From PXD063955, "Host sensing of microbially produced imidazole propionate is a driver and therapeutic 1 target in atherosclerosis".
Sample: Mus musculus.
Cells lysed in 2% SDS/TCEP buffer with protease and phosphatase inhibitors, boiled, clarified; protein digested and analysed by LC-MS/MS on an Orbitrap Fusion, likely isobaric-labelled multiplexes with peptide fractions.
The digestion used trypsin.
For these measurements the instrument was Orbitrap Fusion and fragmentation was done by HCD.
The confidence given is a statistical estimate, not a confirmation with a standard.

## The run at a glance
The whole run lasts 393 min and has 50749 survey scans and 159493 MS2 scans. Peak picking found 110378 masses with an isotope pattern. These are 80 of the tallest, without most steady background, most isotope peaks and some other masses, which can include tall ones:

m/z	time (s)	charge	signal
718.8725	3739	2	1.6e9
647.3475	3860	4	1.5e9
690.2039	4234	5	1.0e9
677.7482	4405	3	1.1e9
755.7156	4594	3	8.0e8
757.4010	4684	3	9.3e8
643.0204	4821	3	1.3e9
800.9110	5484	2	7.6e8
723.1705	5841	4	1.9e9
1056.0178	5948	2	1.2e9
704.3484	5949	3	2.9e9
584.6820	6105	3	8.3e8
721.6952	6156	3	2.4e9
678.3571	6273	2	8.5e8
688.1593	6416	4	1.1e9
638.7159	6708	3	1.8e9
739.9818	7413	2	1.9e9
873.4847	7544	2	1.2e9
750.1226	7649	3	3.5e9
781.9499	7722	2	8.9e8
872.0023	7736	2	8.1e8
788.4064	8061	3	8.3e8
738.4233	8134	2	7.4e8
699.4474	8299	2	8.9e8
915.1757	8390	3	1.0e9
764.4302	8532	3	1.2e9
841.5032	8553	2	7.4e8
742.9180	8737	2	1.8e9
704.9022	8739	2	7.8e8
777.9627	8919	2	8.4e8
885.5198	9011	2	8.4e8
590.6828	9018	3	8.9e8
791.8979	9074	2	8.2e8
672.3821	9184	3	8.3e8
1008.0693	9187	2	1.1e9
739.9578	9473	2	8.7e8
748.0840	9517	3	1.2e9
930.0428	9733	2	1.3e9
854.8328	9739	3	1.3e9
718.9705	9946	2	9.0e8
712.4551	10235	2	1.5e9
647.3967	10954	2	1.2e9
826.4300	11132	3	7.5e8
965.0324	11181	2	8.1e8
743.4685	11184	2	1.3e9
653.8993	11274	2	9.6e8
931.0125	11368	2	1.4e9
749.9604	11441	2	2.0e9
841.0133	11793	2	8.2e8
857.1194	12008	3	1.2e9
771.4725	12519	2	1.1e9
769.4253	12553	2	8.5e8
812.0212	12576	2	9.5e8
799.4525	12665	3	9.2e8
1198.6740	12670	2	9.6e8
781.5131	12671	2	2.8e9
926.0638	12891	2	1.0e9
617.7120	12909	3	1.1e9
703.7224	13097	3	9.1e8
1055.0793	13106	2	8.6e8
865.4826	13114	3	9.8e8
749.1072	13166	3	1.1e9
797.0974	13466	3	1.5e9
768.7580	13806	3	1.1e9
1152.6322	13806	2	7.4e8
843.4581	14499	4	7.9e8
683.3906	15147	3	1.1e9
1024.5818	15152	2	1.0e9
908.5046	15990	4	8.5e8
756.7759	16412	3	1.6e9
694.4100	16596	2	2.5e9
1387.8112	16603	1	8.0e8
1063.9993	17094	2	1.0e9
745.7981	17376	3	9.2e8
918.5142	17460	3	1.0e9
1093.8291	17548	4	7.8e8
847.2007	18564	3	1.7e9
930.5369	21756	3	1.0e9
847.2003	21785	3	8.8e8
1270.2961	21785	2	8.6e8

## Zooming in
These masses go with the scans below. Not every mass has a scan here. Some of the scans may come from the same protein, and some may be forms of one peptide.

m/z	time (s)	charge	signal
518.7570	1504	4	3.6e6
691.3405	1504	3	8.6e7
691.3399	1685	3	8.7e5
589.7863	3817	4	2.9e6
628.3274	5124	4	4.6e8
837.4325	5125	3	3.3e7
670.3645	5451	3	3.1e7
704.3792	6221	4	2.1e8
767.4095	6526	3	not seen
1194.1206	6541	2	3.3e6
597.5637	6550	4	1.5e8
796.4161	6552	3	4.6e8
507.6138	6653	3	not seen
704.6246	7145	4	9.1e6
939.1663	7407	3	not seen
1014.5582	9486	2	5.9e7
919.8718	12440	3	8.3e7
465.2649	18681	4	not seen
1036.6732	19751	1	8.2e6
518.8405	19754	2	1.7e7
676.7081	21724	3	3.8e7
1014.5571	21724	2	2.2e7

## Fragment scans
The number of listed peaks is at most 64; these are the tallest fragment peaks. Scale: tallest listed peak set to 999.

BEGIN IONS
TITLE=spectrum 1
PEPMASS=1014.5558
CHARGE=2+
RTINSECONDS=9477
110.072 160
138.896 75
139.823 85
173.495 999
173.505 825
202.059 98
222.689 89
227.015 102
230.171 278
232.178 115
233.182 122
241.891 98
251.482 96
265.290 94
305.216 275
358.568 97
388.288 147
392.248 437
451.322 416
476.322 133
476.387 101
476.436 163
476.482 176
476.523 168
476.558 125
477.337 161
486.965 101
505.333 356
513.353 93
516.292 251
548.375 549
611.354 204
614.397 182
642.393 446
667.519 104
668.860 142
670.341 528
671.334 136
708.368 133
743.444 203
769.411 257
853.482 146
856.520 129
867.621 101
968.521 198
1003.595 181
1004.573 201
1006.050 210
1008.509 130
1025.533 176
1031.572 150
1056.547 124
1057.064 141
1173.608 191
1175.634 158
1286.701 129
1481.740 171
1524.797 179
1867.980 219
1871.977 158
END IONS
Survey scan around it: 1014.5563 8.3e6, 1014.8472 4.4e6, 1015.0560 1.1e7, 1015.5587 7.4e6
Hits:
1. (tmtpro)-SLHTLFGDELC(cam)K(tmtpro) - 99%
From: Albumin (ALB, P02769, Bos taurus), a common contaminant
Annotation:
110.07	imm(H)
305.22	whole tag
392.25	b1
451.32	y1
477.34	a2
505.33	b2
611.35	y2
614.40	a3
642.39	b3
743.44	b4
853.48	y4
856.52	b5
1003.60	b6
1006.05	precursor-NH3²⁺
1008.51	y6-NH3
1025.53	y6
1175.63	b8

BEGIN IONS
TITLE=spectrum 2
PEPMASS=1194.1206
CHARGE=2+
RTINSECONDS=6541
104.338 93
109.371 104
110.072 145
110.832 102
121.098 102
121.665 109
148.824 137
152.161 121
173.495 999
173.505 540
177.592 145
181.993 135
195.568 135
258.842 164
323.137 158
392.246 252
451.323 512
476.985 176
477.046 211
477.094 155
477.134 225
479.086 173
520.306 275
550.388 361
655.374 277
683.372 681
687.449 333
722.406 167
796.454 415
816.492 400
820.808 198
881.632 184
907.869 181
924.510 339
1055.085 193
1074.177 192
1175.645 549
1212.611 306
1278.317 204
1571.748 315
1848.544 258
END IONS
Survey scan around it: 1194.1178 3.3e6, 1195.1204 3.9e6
Hits:
1. (tmtpro)-SQYLQQC(cam)PFDEHVK(tmtpro) - 99%
From: Albumin (ALB, P02769, Bos taurus), a common contaminant
Annotation:
110.07	imm(H)
392.25	b1
451.32	y1
520.31	b2
550.39	y2
655.37	a3
683.37	b3
687.45	y3
796.45	b4
816.49	y4
924.51	b5
1175.65	y7
1212.61	b7
1571.75	b10

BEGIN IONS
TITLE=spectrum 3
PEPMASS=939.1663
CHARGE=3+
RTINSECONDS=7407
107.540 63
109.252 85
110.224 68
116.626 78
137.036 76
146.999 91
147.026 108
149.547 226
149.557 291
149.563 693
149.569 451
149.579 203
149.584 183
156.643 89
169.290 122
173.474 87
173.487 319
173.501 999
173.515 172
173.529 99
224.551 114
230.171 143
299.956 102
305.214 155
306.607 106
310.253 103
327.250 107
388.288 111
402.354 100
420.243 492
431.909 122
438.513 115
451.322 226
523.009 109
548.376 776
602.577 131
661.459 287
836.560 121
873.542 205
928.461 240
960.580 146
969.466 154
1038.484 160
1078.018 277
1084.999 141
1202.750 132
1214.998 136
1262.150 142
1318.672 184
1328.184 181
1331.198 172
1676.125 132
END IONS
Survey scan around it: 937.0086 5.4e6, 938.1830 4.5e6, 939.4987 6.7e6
Hits:
1. (tmtpro)-N(deam)EC(cam)FLSHK(tmtpro)DDSPDLPK(tmtpro) - 85%
From: Albumin (ALB, P02769, Bos taurus), a common contaminant
Annotation:
305.21	whole tag
420.24	b1
451.32	y1
548.38	y2
661.46	y3
873.54	y5
928.46	b10²⁺
960.58	y6
969.47	b5
1038.48	b6-H2O
1078.02	b13²⁺

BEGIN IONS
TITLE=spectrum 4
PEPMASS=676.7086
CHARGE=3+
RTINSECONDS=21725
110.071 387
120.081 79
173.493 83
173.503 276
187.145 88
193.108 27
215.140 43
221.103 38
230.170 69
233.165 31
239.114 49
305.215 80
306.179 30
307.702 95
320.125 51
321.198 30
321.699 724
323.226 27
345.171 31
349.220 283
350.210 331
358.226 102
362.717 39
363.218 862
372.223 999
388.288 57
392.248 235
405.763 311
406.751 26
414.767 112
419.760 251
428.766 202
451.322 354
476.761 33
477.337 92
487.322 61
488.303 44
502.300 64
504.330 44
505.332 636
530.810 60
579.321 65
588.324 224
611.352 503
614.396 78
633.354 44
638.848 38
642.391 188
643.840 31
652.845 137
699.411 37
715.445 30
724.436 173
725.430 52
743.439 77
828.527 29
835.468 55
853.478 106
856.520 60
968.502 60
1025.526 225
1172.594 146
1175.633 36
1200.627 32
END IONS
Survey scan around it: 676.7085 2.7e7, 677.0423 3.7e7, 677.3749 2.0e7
Same neutral mass as scan 1, in a different charge state, but 204 min later. The peaks in common include scan 1's b3, b4, b5, b8, y1, y2, y4 and y6.
Hits:
1. (tmtpro)-SLHTLFGDELC(cam)K(tmtpro) - 99%
From: Albumin (ALB, P02769, Bos taurus), a common contaminant
Annotation:
110.07	imm(H)
120.08	imm(F)
187.15	internal-TL-CO
215.14	internal-TL
221.10	internal-HT-H2O
239.11	internal-HT
305.22	whole tag
306.18	y2²⁺
320.13	internal-FGD
321.70	b3²⁺
362.72	y3²⁺
363.22	b4-H2O²⁺
372.22	b4²⁺
392.25	b1
419.76	b5-H2O²⁺
428.77	b5²⁺
451.32	y1
477.34	a2
487.32	b2-H2O
502.30	b6²⁺
505.33	b2
530.81	b7²⁺
579.32	b8-H2O²⁺
588.32	b8²⁺
611.35	y2
614.40	a3
642.39	b3
643.84	b9-H2O²⁺
652.85	b9²⁺
715.45	a4
724.44	y3
725.43	b4-H2O
743.44	b4
828.53	a5
835.47	y4-H2O
853.48	y4
856.52	b5
968.50	y5
1025.53	y6
1172.59	y7
1175.63	b8

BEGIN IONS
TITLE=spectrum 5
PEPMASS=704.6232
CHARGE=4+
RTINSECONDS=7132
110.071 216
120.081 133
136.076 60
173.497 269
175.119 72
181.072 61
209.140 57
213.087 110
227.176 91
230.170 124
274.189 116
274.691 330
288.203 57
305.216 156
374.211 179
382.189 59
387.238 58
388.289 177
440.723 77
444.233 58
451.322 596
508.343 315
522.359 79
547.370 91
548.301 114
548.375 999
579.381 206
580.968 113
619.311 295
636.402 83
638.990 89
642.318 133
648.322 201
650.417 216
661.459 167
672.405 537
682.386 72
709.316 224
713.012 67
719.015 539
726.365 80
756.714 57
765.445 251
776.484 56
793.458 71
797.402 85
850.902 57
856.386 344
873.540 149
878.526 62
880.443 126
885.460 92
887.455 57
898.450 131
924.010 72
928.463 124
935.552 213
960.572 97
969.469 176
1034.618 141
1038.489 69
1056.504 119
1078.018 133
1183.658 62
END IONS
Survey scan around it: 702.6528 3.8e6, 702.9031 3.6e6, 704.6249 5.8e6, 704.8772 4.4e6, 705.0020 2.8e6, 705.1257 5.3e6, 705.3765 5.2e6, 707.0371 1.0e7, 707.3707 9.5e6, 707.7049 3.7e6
The same neutral mass as scan 3, in a different charge state, but 5 min earlier. Shared peaks include scan 3's b5, b10²⁺, b13²⁺, y1, y2, y3, y5 and y6.
Hits:
1. (tmtpro)-N(deam)EC(cam)FLSHK(tmtpro)DDSPDLPK(tmtpro) - 95%
From: Albumin (ALB, P02769, Bos taurus), a common contaminant
Annotation:
110.07	imm(H)
120.08	imm(F)
213.09	internal-PD
274.69	y2²⁺
305.22	whole tag
451.32	y1
548.38	y2
580.97	b9³⁺
619.31	b10³⁺
648.32	b11³⁺
661.46	y3
709.32	b3
719.02	b13³⁺
756.71	b14³⁺
776.48	y4
856.39	b4
873.54	y5
924.01	y11²⁺
928.46	b10²⁺
960.57	y6
969.47	b5
1038.49	b6-H2O
1056.50	b6
1078.02	b13²⁺

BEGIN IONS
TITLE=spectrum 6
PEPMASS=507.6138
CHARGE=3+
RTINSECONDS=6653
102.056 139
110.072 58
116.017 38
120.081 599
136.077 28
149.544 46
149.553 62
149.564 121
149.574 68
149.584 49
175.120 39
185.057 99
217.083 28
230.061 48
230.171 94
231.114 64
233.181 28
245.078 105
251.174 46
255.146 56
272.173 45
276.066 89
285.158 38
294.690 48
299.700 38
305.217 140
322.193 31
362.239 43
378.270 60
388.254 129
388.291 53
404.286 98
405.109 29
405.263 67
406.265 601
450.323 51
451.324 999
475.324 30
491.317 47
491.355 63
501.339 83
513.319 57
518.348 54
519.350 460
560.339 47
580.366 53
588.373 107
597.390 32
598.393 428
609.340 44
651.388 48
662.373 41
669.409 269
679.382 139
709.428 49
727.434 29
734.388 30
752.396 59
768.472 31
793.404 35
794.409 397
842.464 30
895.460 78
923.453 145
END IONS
Hits:
1. (tmtpro)-TLC(cam)DEFK(tmtpro) - 99%
From: Albumin (ALB, P02769, Bos taurus), a common contaminant
Annotation:
102.06	imm(E)
120.08	imm(F)
217.08	internal-DE-CO
245.08	internal-DE
276.07	internal-C(cam)D
299.70	y2²⁺
305.22	whole tag
378.27	a1
405.11	internal-C(cam)DE
406.27	b1
451.32	y1
491.36	a2
501.34	b2-H2O
519.35	b2
598.39	y2
651.39	a3
679.38	b3
709.43	y3-H2O
727.43	y3
794.41	b4
842.46	y4
895.46	a5
923.45	b5

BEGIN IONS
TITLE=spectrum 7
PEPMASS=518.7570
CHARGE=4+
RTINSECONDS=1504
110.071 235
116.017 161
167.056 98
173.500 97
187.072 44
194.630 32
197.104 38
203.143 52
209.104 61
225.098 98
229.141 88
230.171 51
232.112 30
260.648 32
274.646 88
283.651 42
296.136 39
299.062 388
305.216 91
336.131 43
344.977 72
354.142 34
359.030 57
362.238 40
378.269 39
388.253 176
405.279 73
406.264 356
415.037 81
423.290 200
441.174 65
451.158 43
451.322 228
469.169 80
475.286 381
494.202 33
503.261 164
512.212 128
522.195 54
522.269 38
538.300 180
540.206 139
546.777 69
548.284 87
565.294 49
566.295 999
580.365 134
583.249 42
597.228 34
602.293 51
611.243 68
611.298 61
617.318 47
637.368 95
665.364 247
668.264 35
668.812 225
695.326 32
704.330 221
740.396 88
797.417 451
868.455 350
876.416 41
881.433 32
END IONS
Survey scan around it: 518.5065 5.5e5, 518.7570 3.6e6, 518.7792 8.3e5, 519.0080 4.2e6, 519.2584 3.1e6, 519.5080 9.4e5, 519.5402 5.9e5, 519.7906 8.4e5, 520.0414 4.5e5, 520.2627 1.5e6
Hits:
1. (tmtpro)-TC(cam)VADESHAGC(cam)EK(tmtpro) - 99%
From: Albumin (ALB, P02769, Bos taurus), a common contaminant
Annotation:
110.07	imm(H)
187.07	internal-AD
197.10	internal-SH-CO
209.10	internal-HA
225.10	internal-SH
296.14	internal-SHA
305.22	whole tag
336.13	internal-ESH-H2O
354.14	internal-ESH
378.27	a1
406.26	b1
451.32	y1
469.17	internal-DESH
503.26	y6²⁺
538.30	a2
546.78	y7²⁺
548.28	b2-H2O
566.30	b2
580.37	y2
602.29	y8-H2O²⁺
611.30	y8²⁺
637.37	a3
665.36	b3
668.81	y9²⁺
695.33	y10-H2O²⁺
704.33	y10²⁺
740.40	y3
797.42	y4
868.46	y5

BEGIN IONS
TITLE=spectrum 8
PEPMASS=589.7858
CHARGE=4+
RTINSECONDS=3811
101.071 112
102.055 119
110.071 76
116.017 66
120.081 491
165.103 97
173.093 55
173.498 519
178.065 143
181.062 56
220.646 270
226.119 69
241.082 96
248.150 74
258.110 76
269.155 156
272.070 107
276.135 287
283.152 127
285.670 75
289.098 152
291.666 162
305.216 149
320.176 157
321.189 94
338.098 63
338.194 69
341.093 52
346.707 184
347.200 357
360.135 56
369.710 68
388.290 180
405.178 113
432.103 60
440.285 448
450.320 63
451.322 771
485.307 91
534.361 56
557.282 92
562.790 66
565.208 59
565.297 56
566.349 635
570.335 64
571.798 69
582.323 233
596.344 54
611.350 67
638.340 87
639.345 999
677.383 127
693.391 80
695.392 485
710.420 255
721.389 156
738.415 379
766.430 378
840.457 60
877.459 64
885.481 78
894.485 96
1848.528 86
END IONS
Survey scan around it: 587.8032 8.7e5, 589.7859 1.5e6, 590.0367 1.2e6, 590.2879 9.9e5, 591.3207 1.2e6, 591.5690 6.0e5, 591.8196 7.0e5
Hits:
1. (tmtpro)-YNGVFQEC(cam)C(cam)QAEDK(tmtpro) - 99%
From: Albumin (ALB, P02769, Bos taurus), a common contaminant
Annotation:
101.07	imm(Q)
102.06	imm(E)
120.08	imm(F)
258.11	internal-QE
276.14	internal-FQ
289.10	internal-C(cam)Q
305.22	whole tag
360.14	internal-C(cam)QA
405.18	internal-FQE
440.29	a1
451.32	y1
565.21	internal-FQEC(cam)
565.30	b2-NH3
566.35	y2
582.32	b2
611.35	a3
639.35	b3
677.38	y3-H2O
695.39	y3
710.42	a4
721.39	b4-NH3
738.42	b4
766.43	y4
877.46	y5-NH3
885.48	b5
894.49	y5

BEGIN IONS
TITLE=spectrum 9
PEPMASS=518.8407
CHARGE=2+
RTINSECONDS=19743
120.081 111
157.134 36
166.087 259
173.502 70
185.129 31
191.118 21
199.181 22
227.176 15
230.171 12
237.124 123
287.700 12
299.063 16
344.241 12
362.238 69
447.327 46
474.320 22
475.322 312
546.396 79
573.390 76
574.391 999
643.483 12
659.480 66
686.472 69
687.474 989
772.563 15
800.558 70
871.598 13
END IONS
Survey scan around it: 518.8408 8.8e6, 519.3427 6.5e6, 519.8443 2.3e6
Hits:
1. (tmtpro)-GLVLIAF - 99%
From: Albumin (ALB, P02769, Bos taurus), a common contaminant
Annotation:
120.08	imm(F)
157.13	internal-IA-CO
166.09	y1
185.13	internal-IA
199.18	internal-LI-CO
227.18	internal-LI
237.12	y2
362.24	b1
447.33	a2
475.32	b2
546.40	a3
574.39	b3
659.48	a4
687.47	b4
772.56	a5
800.56	b5
871.60	b6

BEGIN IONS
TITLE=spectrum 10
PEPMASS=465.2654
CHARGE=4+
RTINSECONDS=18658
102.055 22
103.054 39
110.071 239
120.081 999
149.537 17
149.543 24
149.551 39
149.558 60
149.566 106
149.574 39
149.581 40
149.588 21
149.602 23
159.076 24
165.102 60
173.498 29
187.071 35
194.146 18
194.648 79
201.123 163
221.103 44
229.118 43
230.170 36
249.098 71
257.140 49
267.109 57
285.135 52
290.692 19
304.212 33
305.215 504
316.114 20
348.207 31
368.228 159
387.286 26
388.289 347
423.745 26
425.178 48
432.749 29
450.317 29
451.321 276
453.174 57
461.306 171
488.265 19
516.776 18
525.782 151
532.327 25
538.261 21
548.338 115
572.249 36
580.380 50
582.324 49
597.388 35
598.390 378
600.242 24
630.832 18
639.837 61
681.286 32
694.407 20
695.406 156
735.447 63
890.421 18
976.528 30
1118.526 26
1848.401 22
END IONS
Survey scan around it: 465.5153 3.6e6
Hits:
1. FK(tmtpro)DLGEEHFK(tmtpro) - 99%
From: Albumin (ALB, P02769, Bos taurus), a common contaminant
Annotation:
102.06	imm(E)
110.07	imm(H)
120.08	imm(F)
159.08	internal-GE-CO
187.07	internal-GE
201.12	internal-DL-CO
229.12	internal-DL
249.10	internal-EH-H2O
257.14	internal-HF-CO
267.11	internal-EH
285.14	internal-HF
290.69	b2²⁺
305.22	whole tag
316.11	internal-GEE
348.21	b3²⁺
368.23	y3²⁺
423.75	y4-H2O²⁺
432.75	y4²⁺
451.32	y1
453.17	internal-GEEH
488.27	y5-H2O²⁺
516.78	y6-H2O²⁺
525.78	y6²⁺
548.34	internal-K(tmtpro)D
580.38	b2
582.32	y7²⁺
598.39	y2
630.83	b8²⁺
639.84	y8²⁺
695.41	b3
735.45	y3

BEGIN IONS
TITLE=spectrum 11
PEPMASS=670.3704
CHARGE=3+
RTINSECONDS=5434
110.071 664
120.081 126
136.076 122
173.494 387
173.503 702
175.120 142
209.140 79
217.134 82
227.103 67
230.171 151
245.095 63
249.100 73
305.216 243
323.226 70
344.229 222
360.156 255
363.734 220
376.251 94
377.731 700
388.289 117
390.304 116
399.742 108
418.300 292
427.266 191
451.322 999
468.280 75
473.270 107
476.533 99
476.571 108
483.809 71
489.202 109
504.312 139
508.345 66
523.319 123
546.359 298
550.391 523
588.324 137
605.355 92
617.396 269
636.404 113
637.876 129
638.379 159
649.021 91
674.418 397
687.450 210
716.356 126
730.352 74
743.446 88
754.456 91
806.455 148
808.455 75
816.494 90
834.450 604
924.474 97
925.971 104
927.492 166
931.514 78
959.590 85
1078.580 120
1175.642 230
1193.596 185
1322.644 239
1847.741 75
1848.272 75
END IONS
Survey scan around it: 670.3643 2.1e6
Relative to scan 2, this peptide measures about 378.14 Da lighter. Shared peaks include scan 2's y1, y2, y3, y4 and y7. Shifted by that mass: scan 2's b5 to 546.36 (b2 here), b10 to 1193.60 (b7 here).
Hits:
1. (tmtpro)-LQQC(cam)PFDEHVK(tmtpro) - 90%
From: Albumin (ALB, P02769, Bos taurus), a common contaminant
Annotation:
110.07	imm(H)
120.08	imm(F)
305.22	whole tag
344.23	y3²⁺
360.16	internal-PFD
390.30	a1
399.74	y4-H2O²⁺
418.30	b1
451.32	y1
489.20	internal-PFDE
546.36	b2
550.39	y2
588.32	y7²⁺
674.42	b3
687.45	y3
730.35	b9²⁺
806.46	a4
816.49	y4
834.45	b4
1078.58	b6
1175.64	y7
1193.60	b7
1322.64	b8

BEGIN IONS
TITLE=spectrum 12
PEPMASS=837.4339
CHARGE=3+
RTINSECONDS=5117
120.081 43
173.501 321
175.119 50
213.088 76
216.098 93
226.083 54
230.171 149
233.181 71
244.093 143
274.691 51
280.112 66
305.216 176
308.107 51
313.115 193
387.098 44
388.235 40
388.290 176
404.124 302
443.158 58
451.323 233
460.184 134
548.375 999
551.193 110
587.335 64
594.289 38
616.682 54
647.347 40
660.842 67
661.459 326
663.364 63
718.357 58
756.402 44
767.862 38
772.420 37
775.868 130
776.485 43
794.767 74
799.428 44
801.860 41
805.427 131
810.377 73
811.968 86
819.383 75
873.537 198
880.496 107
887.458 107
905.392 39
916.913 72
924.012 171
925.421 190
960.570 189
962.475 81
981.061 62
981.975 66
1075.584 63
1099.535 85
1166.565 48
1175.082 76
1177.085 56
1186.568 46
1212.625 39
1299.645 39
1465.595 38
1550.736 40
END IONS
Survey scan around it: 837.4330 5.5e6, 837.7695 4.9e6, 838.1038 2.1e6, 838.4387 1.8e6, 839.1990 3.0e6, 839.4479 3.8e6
Relative to scan 5, the neutral mass is about 305.18 Da lighter. Recurring here: that scan's y1, y2, y2²⁺, y3, y4, y5, y6 and y11²⁺. Shifted by that mass, divided by the ion's charge: scan 5's b3 to 404.12, b4 to 551.19, b10²⁺ to 775.87, b13²⁺ to 925.42.
Hits:
1. NEC(cam)FLSHK(tmtpro)DDSPDLPK(tmtpro) - 99%
From: Albumin (ALB, P02769, Bos taurus), a common contaminant
Annotation:
120.08	imm(F)
213.09	internal-PD
216.10	a2
226.08	b2-H2O
244.09	b2
274.69	y2²⁺
280.11	internal-C(cam)F-CO
305.22	whole tag
308.11	internal-C(cam)F
387.10	b3-NH3
404.12	b3
451.32	y1
548.38	y2
551.19	b4
660.84	b8²⁺
661.46	y3
663.36	internal-K(tmtpro)DD
718.36	b9²⁺
756.40	y14³⁺
775.87	b10²⁺
776.49	y4
810.38	b11-H2O²⁺
811.97	y9²⁺
819.38	b11²⁺
873.54	y5
880.50	y10²⁺
916.91	b13-NH3²⁺
924.01	y11²⁺
925.42	b13²⁺
960.57	y6
1550.74	b10

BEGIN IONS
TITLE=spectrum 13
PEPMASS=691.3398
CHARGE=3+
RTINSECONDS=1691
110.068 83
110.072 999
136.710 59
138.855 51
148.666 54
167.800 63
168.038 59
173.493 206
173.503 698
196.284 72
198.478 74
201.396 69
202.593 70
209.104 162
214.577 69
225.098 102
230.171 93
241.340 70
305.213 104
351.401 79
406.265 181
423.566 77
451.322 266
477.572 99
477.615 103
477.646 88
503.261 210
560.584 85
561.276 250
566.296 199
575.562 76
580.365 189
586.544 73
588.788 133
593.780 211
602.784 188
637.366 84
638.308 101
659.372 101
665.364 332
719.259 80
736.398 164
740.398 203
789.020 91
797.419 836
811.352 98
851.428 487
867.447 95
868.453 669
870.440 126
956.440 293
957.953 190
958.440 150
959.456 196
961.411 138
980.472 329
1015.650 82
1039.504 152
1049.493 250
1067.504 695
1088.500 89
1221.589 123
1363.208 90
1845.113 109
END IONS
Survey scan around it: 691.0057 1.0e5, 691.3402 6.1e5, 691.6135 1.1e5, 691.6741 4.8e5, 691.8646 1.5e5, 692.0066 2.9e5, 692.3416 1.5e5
The same neutral mass as scan 7, at another charge, but 3 min later. Recurring here: that scan's b2, b3, y1, y2, y3, y4, y5 and y6²⁺.
Hits:
1. (tmtpro)-TC(cam)VADESHAGC(cam)EK(tmtpro) - 99%
From: Albumin (ALB, P02769, Bos taurus), a common contaminant
Annotation:
110.07	imm(H)
209.10	internal-HA
225.10	internal-SH
305.21	whole tag
406.27	b1
451.32	y1
503.26	y6²⁺
566.30	b2
580.37	y2
593.78	b8-H2O²⁺
602.78	b8²⁺
637.37	a3
638.31	b9²⁺
665.36	b3
736.40	b4
740.40	y3
797.42	y4
811.35	b12²⁺
851.43	b5
868.45	y5
980.47	b6
1039.50	a7
1049.49	b7-H2O
1067.50	b7
1221.59	y8

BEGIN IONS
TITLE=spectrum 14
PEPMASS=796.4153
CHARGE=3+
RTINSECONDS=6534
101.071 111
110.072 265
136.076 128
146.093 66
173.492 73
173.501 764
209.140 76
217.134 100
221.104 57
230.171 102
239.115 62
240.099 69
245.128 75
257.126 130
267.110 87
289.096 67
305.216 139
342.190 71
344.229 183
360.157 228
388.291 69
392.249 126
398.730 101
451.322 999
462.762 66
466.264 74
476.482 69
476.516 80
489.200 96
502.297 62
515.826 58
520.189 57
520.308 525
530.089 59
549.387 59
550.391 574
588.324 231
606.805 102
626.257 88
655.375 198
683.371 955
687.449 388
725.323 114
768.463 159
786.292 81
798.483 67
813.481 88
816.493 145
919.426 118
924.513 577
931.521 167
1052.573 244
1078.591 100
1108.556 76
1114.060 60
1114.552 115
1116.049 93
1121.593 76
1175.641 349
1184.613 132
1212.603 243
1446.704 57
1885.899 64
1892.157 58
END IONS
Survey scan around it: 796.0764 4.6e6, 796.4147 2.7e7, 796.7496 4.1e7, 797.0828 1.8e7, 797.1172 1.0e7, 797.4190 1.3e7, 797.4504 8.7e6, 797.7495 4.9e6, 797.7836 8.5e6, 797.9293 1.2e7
The same neutral mass as scan 2, at another charge and at about the same time. Shared peaks include that scan's b3, b5, b7, y1, y2, y3, y4 and y7.
Hits:
1. (tmtpro)-SQYLQQC(cam)PFDEHVK(tmtpro) - 99%
From: Albumin (ALB, P02769, Bos taurus), a common contaminant
Annotation:
101.07	imm(Q)
110.07	imm(H)
136.08	imm(Y)
217.13	internal-PF-CO
239.12	internal-EH-CO
245.13	internal-PF
257.13	internal-QQ
267.11	internal-EH
289.10	internal-QC(cam)
305.22	whole tag
344.23	y3²⁺
360.16	internal-PFD
392.25	b1
451.32	y1
466.26	y5²⁺
489.20	internal-PFDE
502.30	b2-H2O
520.19	internal-C(cam)PFD
520.31	b2
550.39	y2
588.32	y7²⁺
626.26	internal-PFDEH
655.38	a3
683.37	b3
687.45	y3
725.32	internal-PFDEHV
798.48	y4-H2O
816.49	y4
919.43	b12²⁺
924.51	b5
931.52	y5
1052.57	b6
1078.59	y6
1175.64	y7
1184.61	a7
1212.60	b7
1446.70	y9-NH3

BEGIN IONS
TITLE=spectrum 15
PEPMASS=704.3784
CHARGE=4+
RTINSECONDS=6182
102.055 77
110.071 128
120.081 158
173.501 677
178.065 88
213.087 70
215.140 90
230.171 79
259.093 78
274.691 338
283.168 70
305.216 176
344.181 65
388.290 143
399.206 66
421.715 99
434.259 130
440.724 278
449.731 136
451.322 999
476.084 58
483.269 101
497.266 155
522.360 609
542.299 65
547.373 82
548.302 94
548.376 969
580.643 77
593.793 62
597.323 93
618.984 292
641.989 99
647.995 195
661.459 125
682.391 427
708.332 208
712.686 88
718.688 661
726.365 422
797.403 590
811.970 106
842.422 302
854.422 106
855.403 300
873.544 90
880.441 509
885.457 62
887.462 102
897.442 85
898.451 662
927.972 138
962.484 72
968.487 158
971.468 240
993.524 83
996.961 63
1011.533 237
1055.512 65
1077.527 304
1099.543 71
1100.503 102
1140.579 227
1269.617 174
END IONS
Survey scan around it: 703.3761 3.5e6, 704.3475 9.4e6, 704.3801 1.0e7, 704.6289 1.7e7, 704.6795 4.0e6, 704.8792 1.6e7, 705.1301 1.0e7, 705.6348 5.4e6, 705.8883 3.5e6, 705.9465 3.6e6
Compared with scan 12, the neutral mass is about 304.20 Da heavier. Shared peaks include scan 12's y1, y2, y2²⁺, y3, y5 and y9²⁺. Shifted by that mass, divided by the ion's charge: that scan's b2 to 548.30, b3 to 708.33, b4 to 855.40, b10²⁺ to 927.97, b13²⁺ to 1077.53.
Hits:
1. (tmtpro)-NEC(cam)FLSHK(tmtpro)DDSPDLPK(tmtpro) - 98%
From: Albumin (ALB, P02769, Bos taurus), a common contaminant
Annotation:
102.06	imm(E)
110.07	imm(H)
120.08	imm(F)
213.09	internal-PD
274.69	y2²⁺
305.22	whole tag
451.32	y1
542.30	b8³⁺
548.30	b2
548.38	y2
580.64	b9³⁺
618.98	b10³⁺
648.00	b11³⁺
661.46	y3
708.33	b3
718.69	b13³⁺
811.97	y9²⁺
855.40	b4
873.54	y5
927.97	b10²⁺
962.48	b11-H2O²⁺
968.49	b5
1055.51	b6
1077.53	b13²⁺
Probable co-eluting peptide: (tmtpro)-EYEATLEEC(cam)C(cam)AK(tmtpro) (3+, m/z 704.35): y2 522.36, b2 597.32, y3 682.39, b3 726.37, b4 797.40, y4 842.42, b5 898.45, y5 971.47, b6 1011.53, y6 1100.50, b7 1140.58, b8 1269.62

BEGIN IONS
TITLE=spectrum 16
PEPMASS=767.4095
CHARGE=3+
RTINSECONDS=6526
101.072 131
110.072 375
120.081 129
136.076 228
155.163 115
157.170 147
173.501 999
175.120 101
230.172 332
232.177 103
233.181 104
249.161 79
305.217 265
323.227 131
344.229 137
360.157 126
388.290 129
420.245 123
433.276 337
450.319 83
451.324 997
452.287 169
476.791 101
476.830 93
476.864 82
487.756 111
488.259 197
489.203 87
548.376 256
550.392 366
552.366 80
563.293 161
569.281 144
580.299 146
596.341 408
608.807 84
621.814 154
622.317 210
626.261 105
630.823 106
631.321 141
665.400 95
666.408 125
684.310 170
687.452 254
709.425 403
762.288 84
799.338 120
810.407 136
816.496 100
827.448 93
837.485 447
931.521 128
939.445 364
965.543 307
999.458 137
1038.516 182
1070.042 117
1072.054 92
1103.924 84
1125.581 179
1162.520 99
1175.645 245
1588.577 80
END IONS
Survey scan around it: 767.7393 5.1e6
Compared with scan 14, this peptide measures about 87.02 Da lighter. The peaks in common include that scan's y1, y2, y3, y3²⁺, y4, y5 and y7. Shifted by that mass: scan 14's b3 to 596.34 (b2 here), b5 to 837.49 (b4 here), b6 to 965.54 (b5 here), b7 to 1125.58 (b6 here).
Hits:
1. (tmtpro)-QYLQQC(cam)PFDEHVK(tmtpro) - 90%
From: Albumin (ALB, P02769, Bos taurus), a common contaminant
Annotation:
101.07	imm(Q)
110.07	imm(H)
120.08	imm(F)
136.08	imm(Y)
305.22	whole tag
344.23	y3²⁺
360.16	internal-PFD
433.28	b1
451.32	y1
489.20	internal-PFDE
550.39	y2
596.34	b2
626.26	internal-PFDEH
687.45	y3
709.43	b3
816.50	y4
837.49	b4
931.52	y5
965.54	b5
1125.58	b6
1175.65	y7

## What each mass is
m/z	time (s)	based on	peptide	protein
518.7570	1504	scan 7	(tmtpro)-TC(cam)VADESHAGC(cam)EK(tmtpro)	ALB of Bos taurus, a contaminant
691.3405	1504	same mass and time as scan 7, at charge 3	(tmtpro)-TC(cam)VADESHAGC(cam)EK(tmtpro)	ALB of Bos taurus, a contaminant
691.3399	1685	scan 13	(tmtpro)-TC(cam)VADESHAGC(cam)EK(tmtpro)	ALB of Bos taurus, a contaminant
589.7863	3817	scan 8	(tmtpro)-YNGVFQEC(cam)C(cam)QAEDK(tmtpro)	ALB of Bos taurus, a contaminant
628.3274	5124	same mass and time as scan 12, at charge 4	NEC(cam)FLSHK(tmtpro)DDSPDLPK(tmtpro)	ALB of Bos taurus, a contaminant
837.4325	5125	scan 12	NEC(cam)FLSHK(tmtpro)DDSPDLPK(tmtpro)	ALB of Bos taurus, a contaminant
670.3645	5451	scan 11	(tmtpro)-LQQC(cam)PFDEHVK(tmtpro)	ALB of Bos taurus, a contaminant
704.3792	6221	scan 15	(tmtpro)-NEC(cam)FLSHK(tmtpro)DDSPDLPK(tmtpro)	ALB of Bos taurus, a contaminant
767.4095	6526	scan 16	(tmtpro)-QYLQQC(cam)PFDEHVK(tmtpro)	ALB of Bos taurus, a contaminant
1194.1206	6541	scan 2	(tmtpro)-SQYLQQC(cam)PFDEHVK(tmtpro)	ALB of Bos taurus, a contaminant
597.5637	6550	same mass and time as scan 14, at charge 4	(tmtpro)-SQYLQQC(cam)PFDEHVK(tmtpro)	ALB of Bos taurus, a contaminant
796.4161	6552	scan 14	(tmtpro)-SQYLQQC(cam)PFDEHVK(tmtpro)	ALB of Bos taurus, a contaminant
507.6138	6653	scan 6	(tmtpro)-TLC(cam)DEFK(tmtpro)	ALB of Bos taurus, a contaminant
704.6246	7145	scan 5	(tmtpro)-N(deam)EC(cam)FLSHK(tmtpro)DDSPDLPK(tmtpro)	ALB of Bos taurus, a contaminant
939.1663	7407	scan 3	(tmtpro)-N(deam)EC(cam)FLSHK(tmtpro)DDSPDLPK(tmtpro)	ALB of Bos taurus, a contaminant
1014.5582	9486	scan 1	(tmtpro)-SLHTLFGDELC(cam)K(tmtpro)	ALB of Bos taurus, a contaminant
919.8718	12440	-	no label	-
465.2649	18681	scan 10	FK(tmtpro)DLGEEHFK(tmtpro)	ALB of Bos taurus, a contaminant
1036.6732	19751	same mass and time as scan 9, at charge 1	(tmtpro)-GLVLIAF	ALB of Bos taurus, a contaminant
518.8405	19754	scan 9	(tmtpro)-GLVLIAF	ALB of Bos taurus, a contaminant
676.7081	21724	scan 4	(tmtpro)-SLHTLFGDELC(cam)K(tmtpro)	ALB of Bos taurus, a contaminant
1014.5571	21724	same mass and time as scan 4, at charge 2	(tmtpro)-SLHTLFGDELC(cam)K(tmtpro)	ALB of Bos taurus, a contaminant

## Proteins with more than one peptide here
- Scans 1, 2, 3, 4, 5, 6, 7, 8, 9, 10, 11, 12, 13, 14, 15 and 16: 10 peptides of Albumin (ALB, P02769, Bos taurus), a common contaminant. These scans cover residues 35-65, 76-100, 123-138, 145-151 and 184-197 of its 607 residues.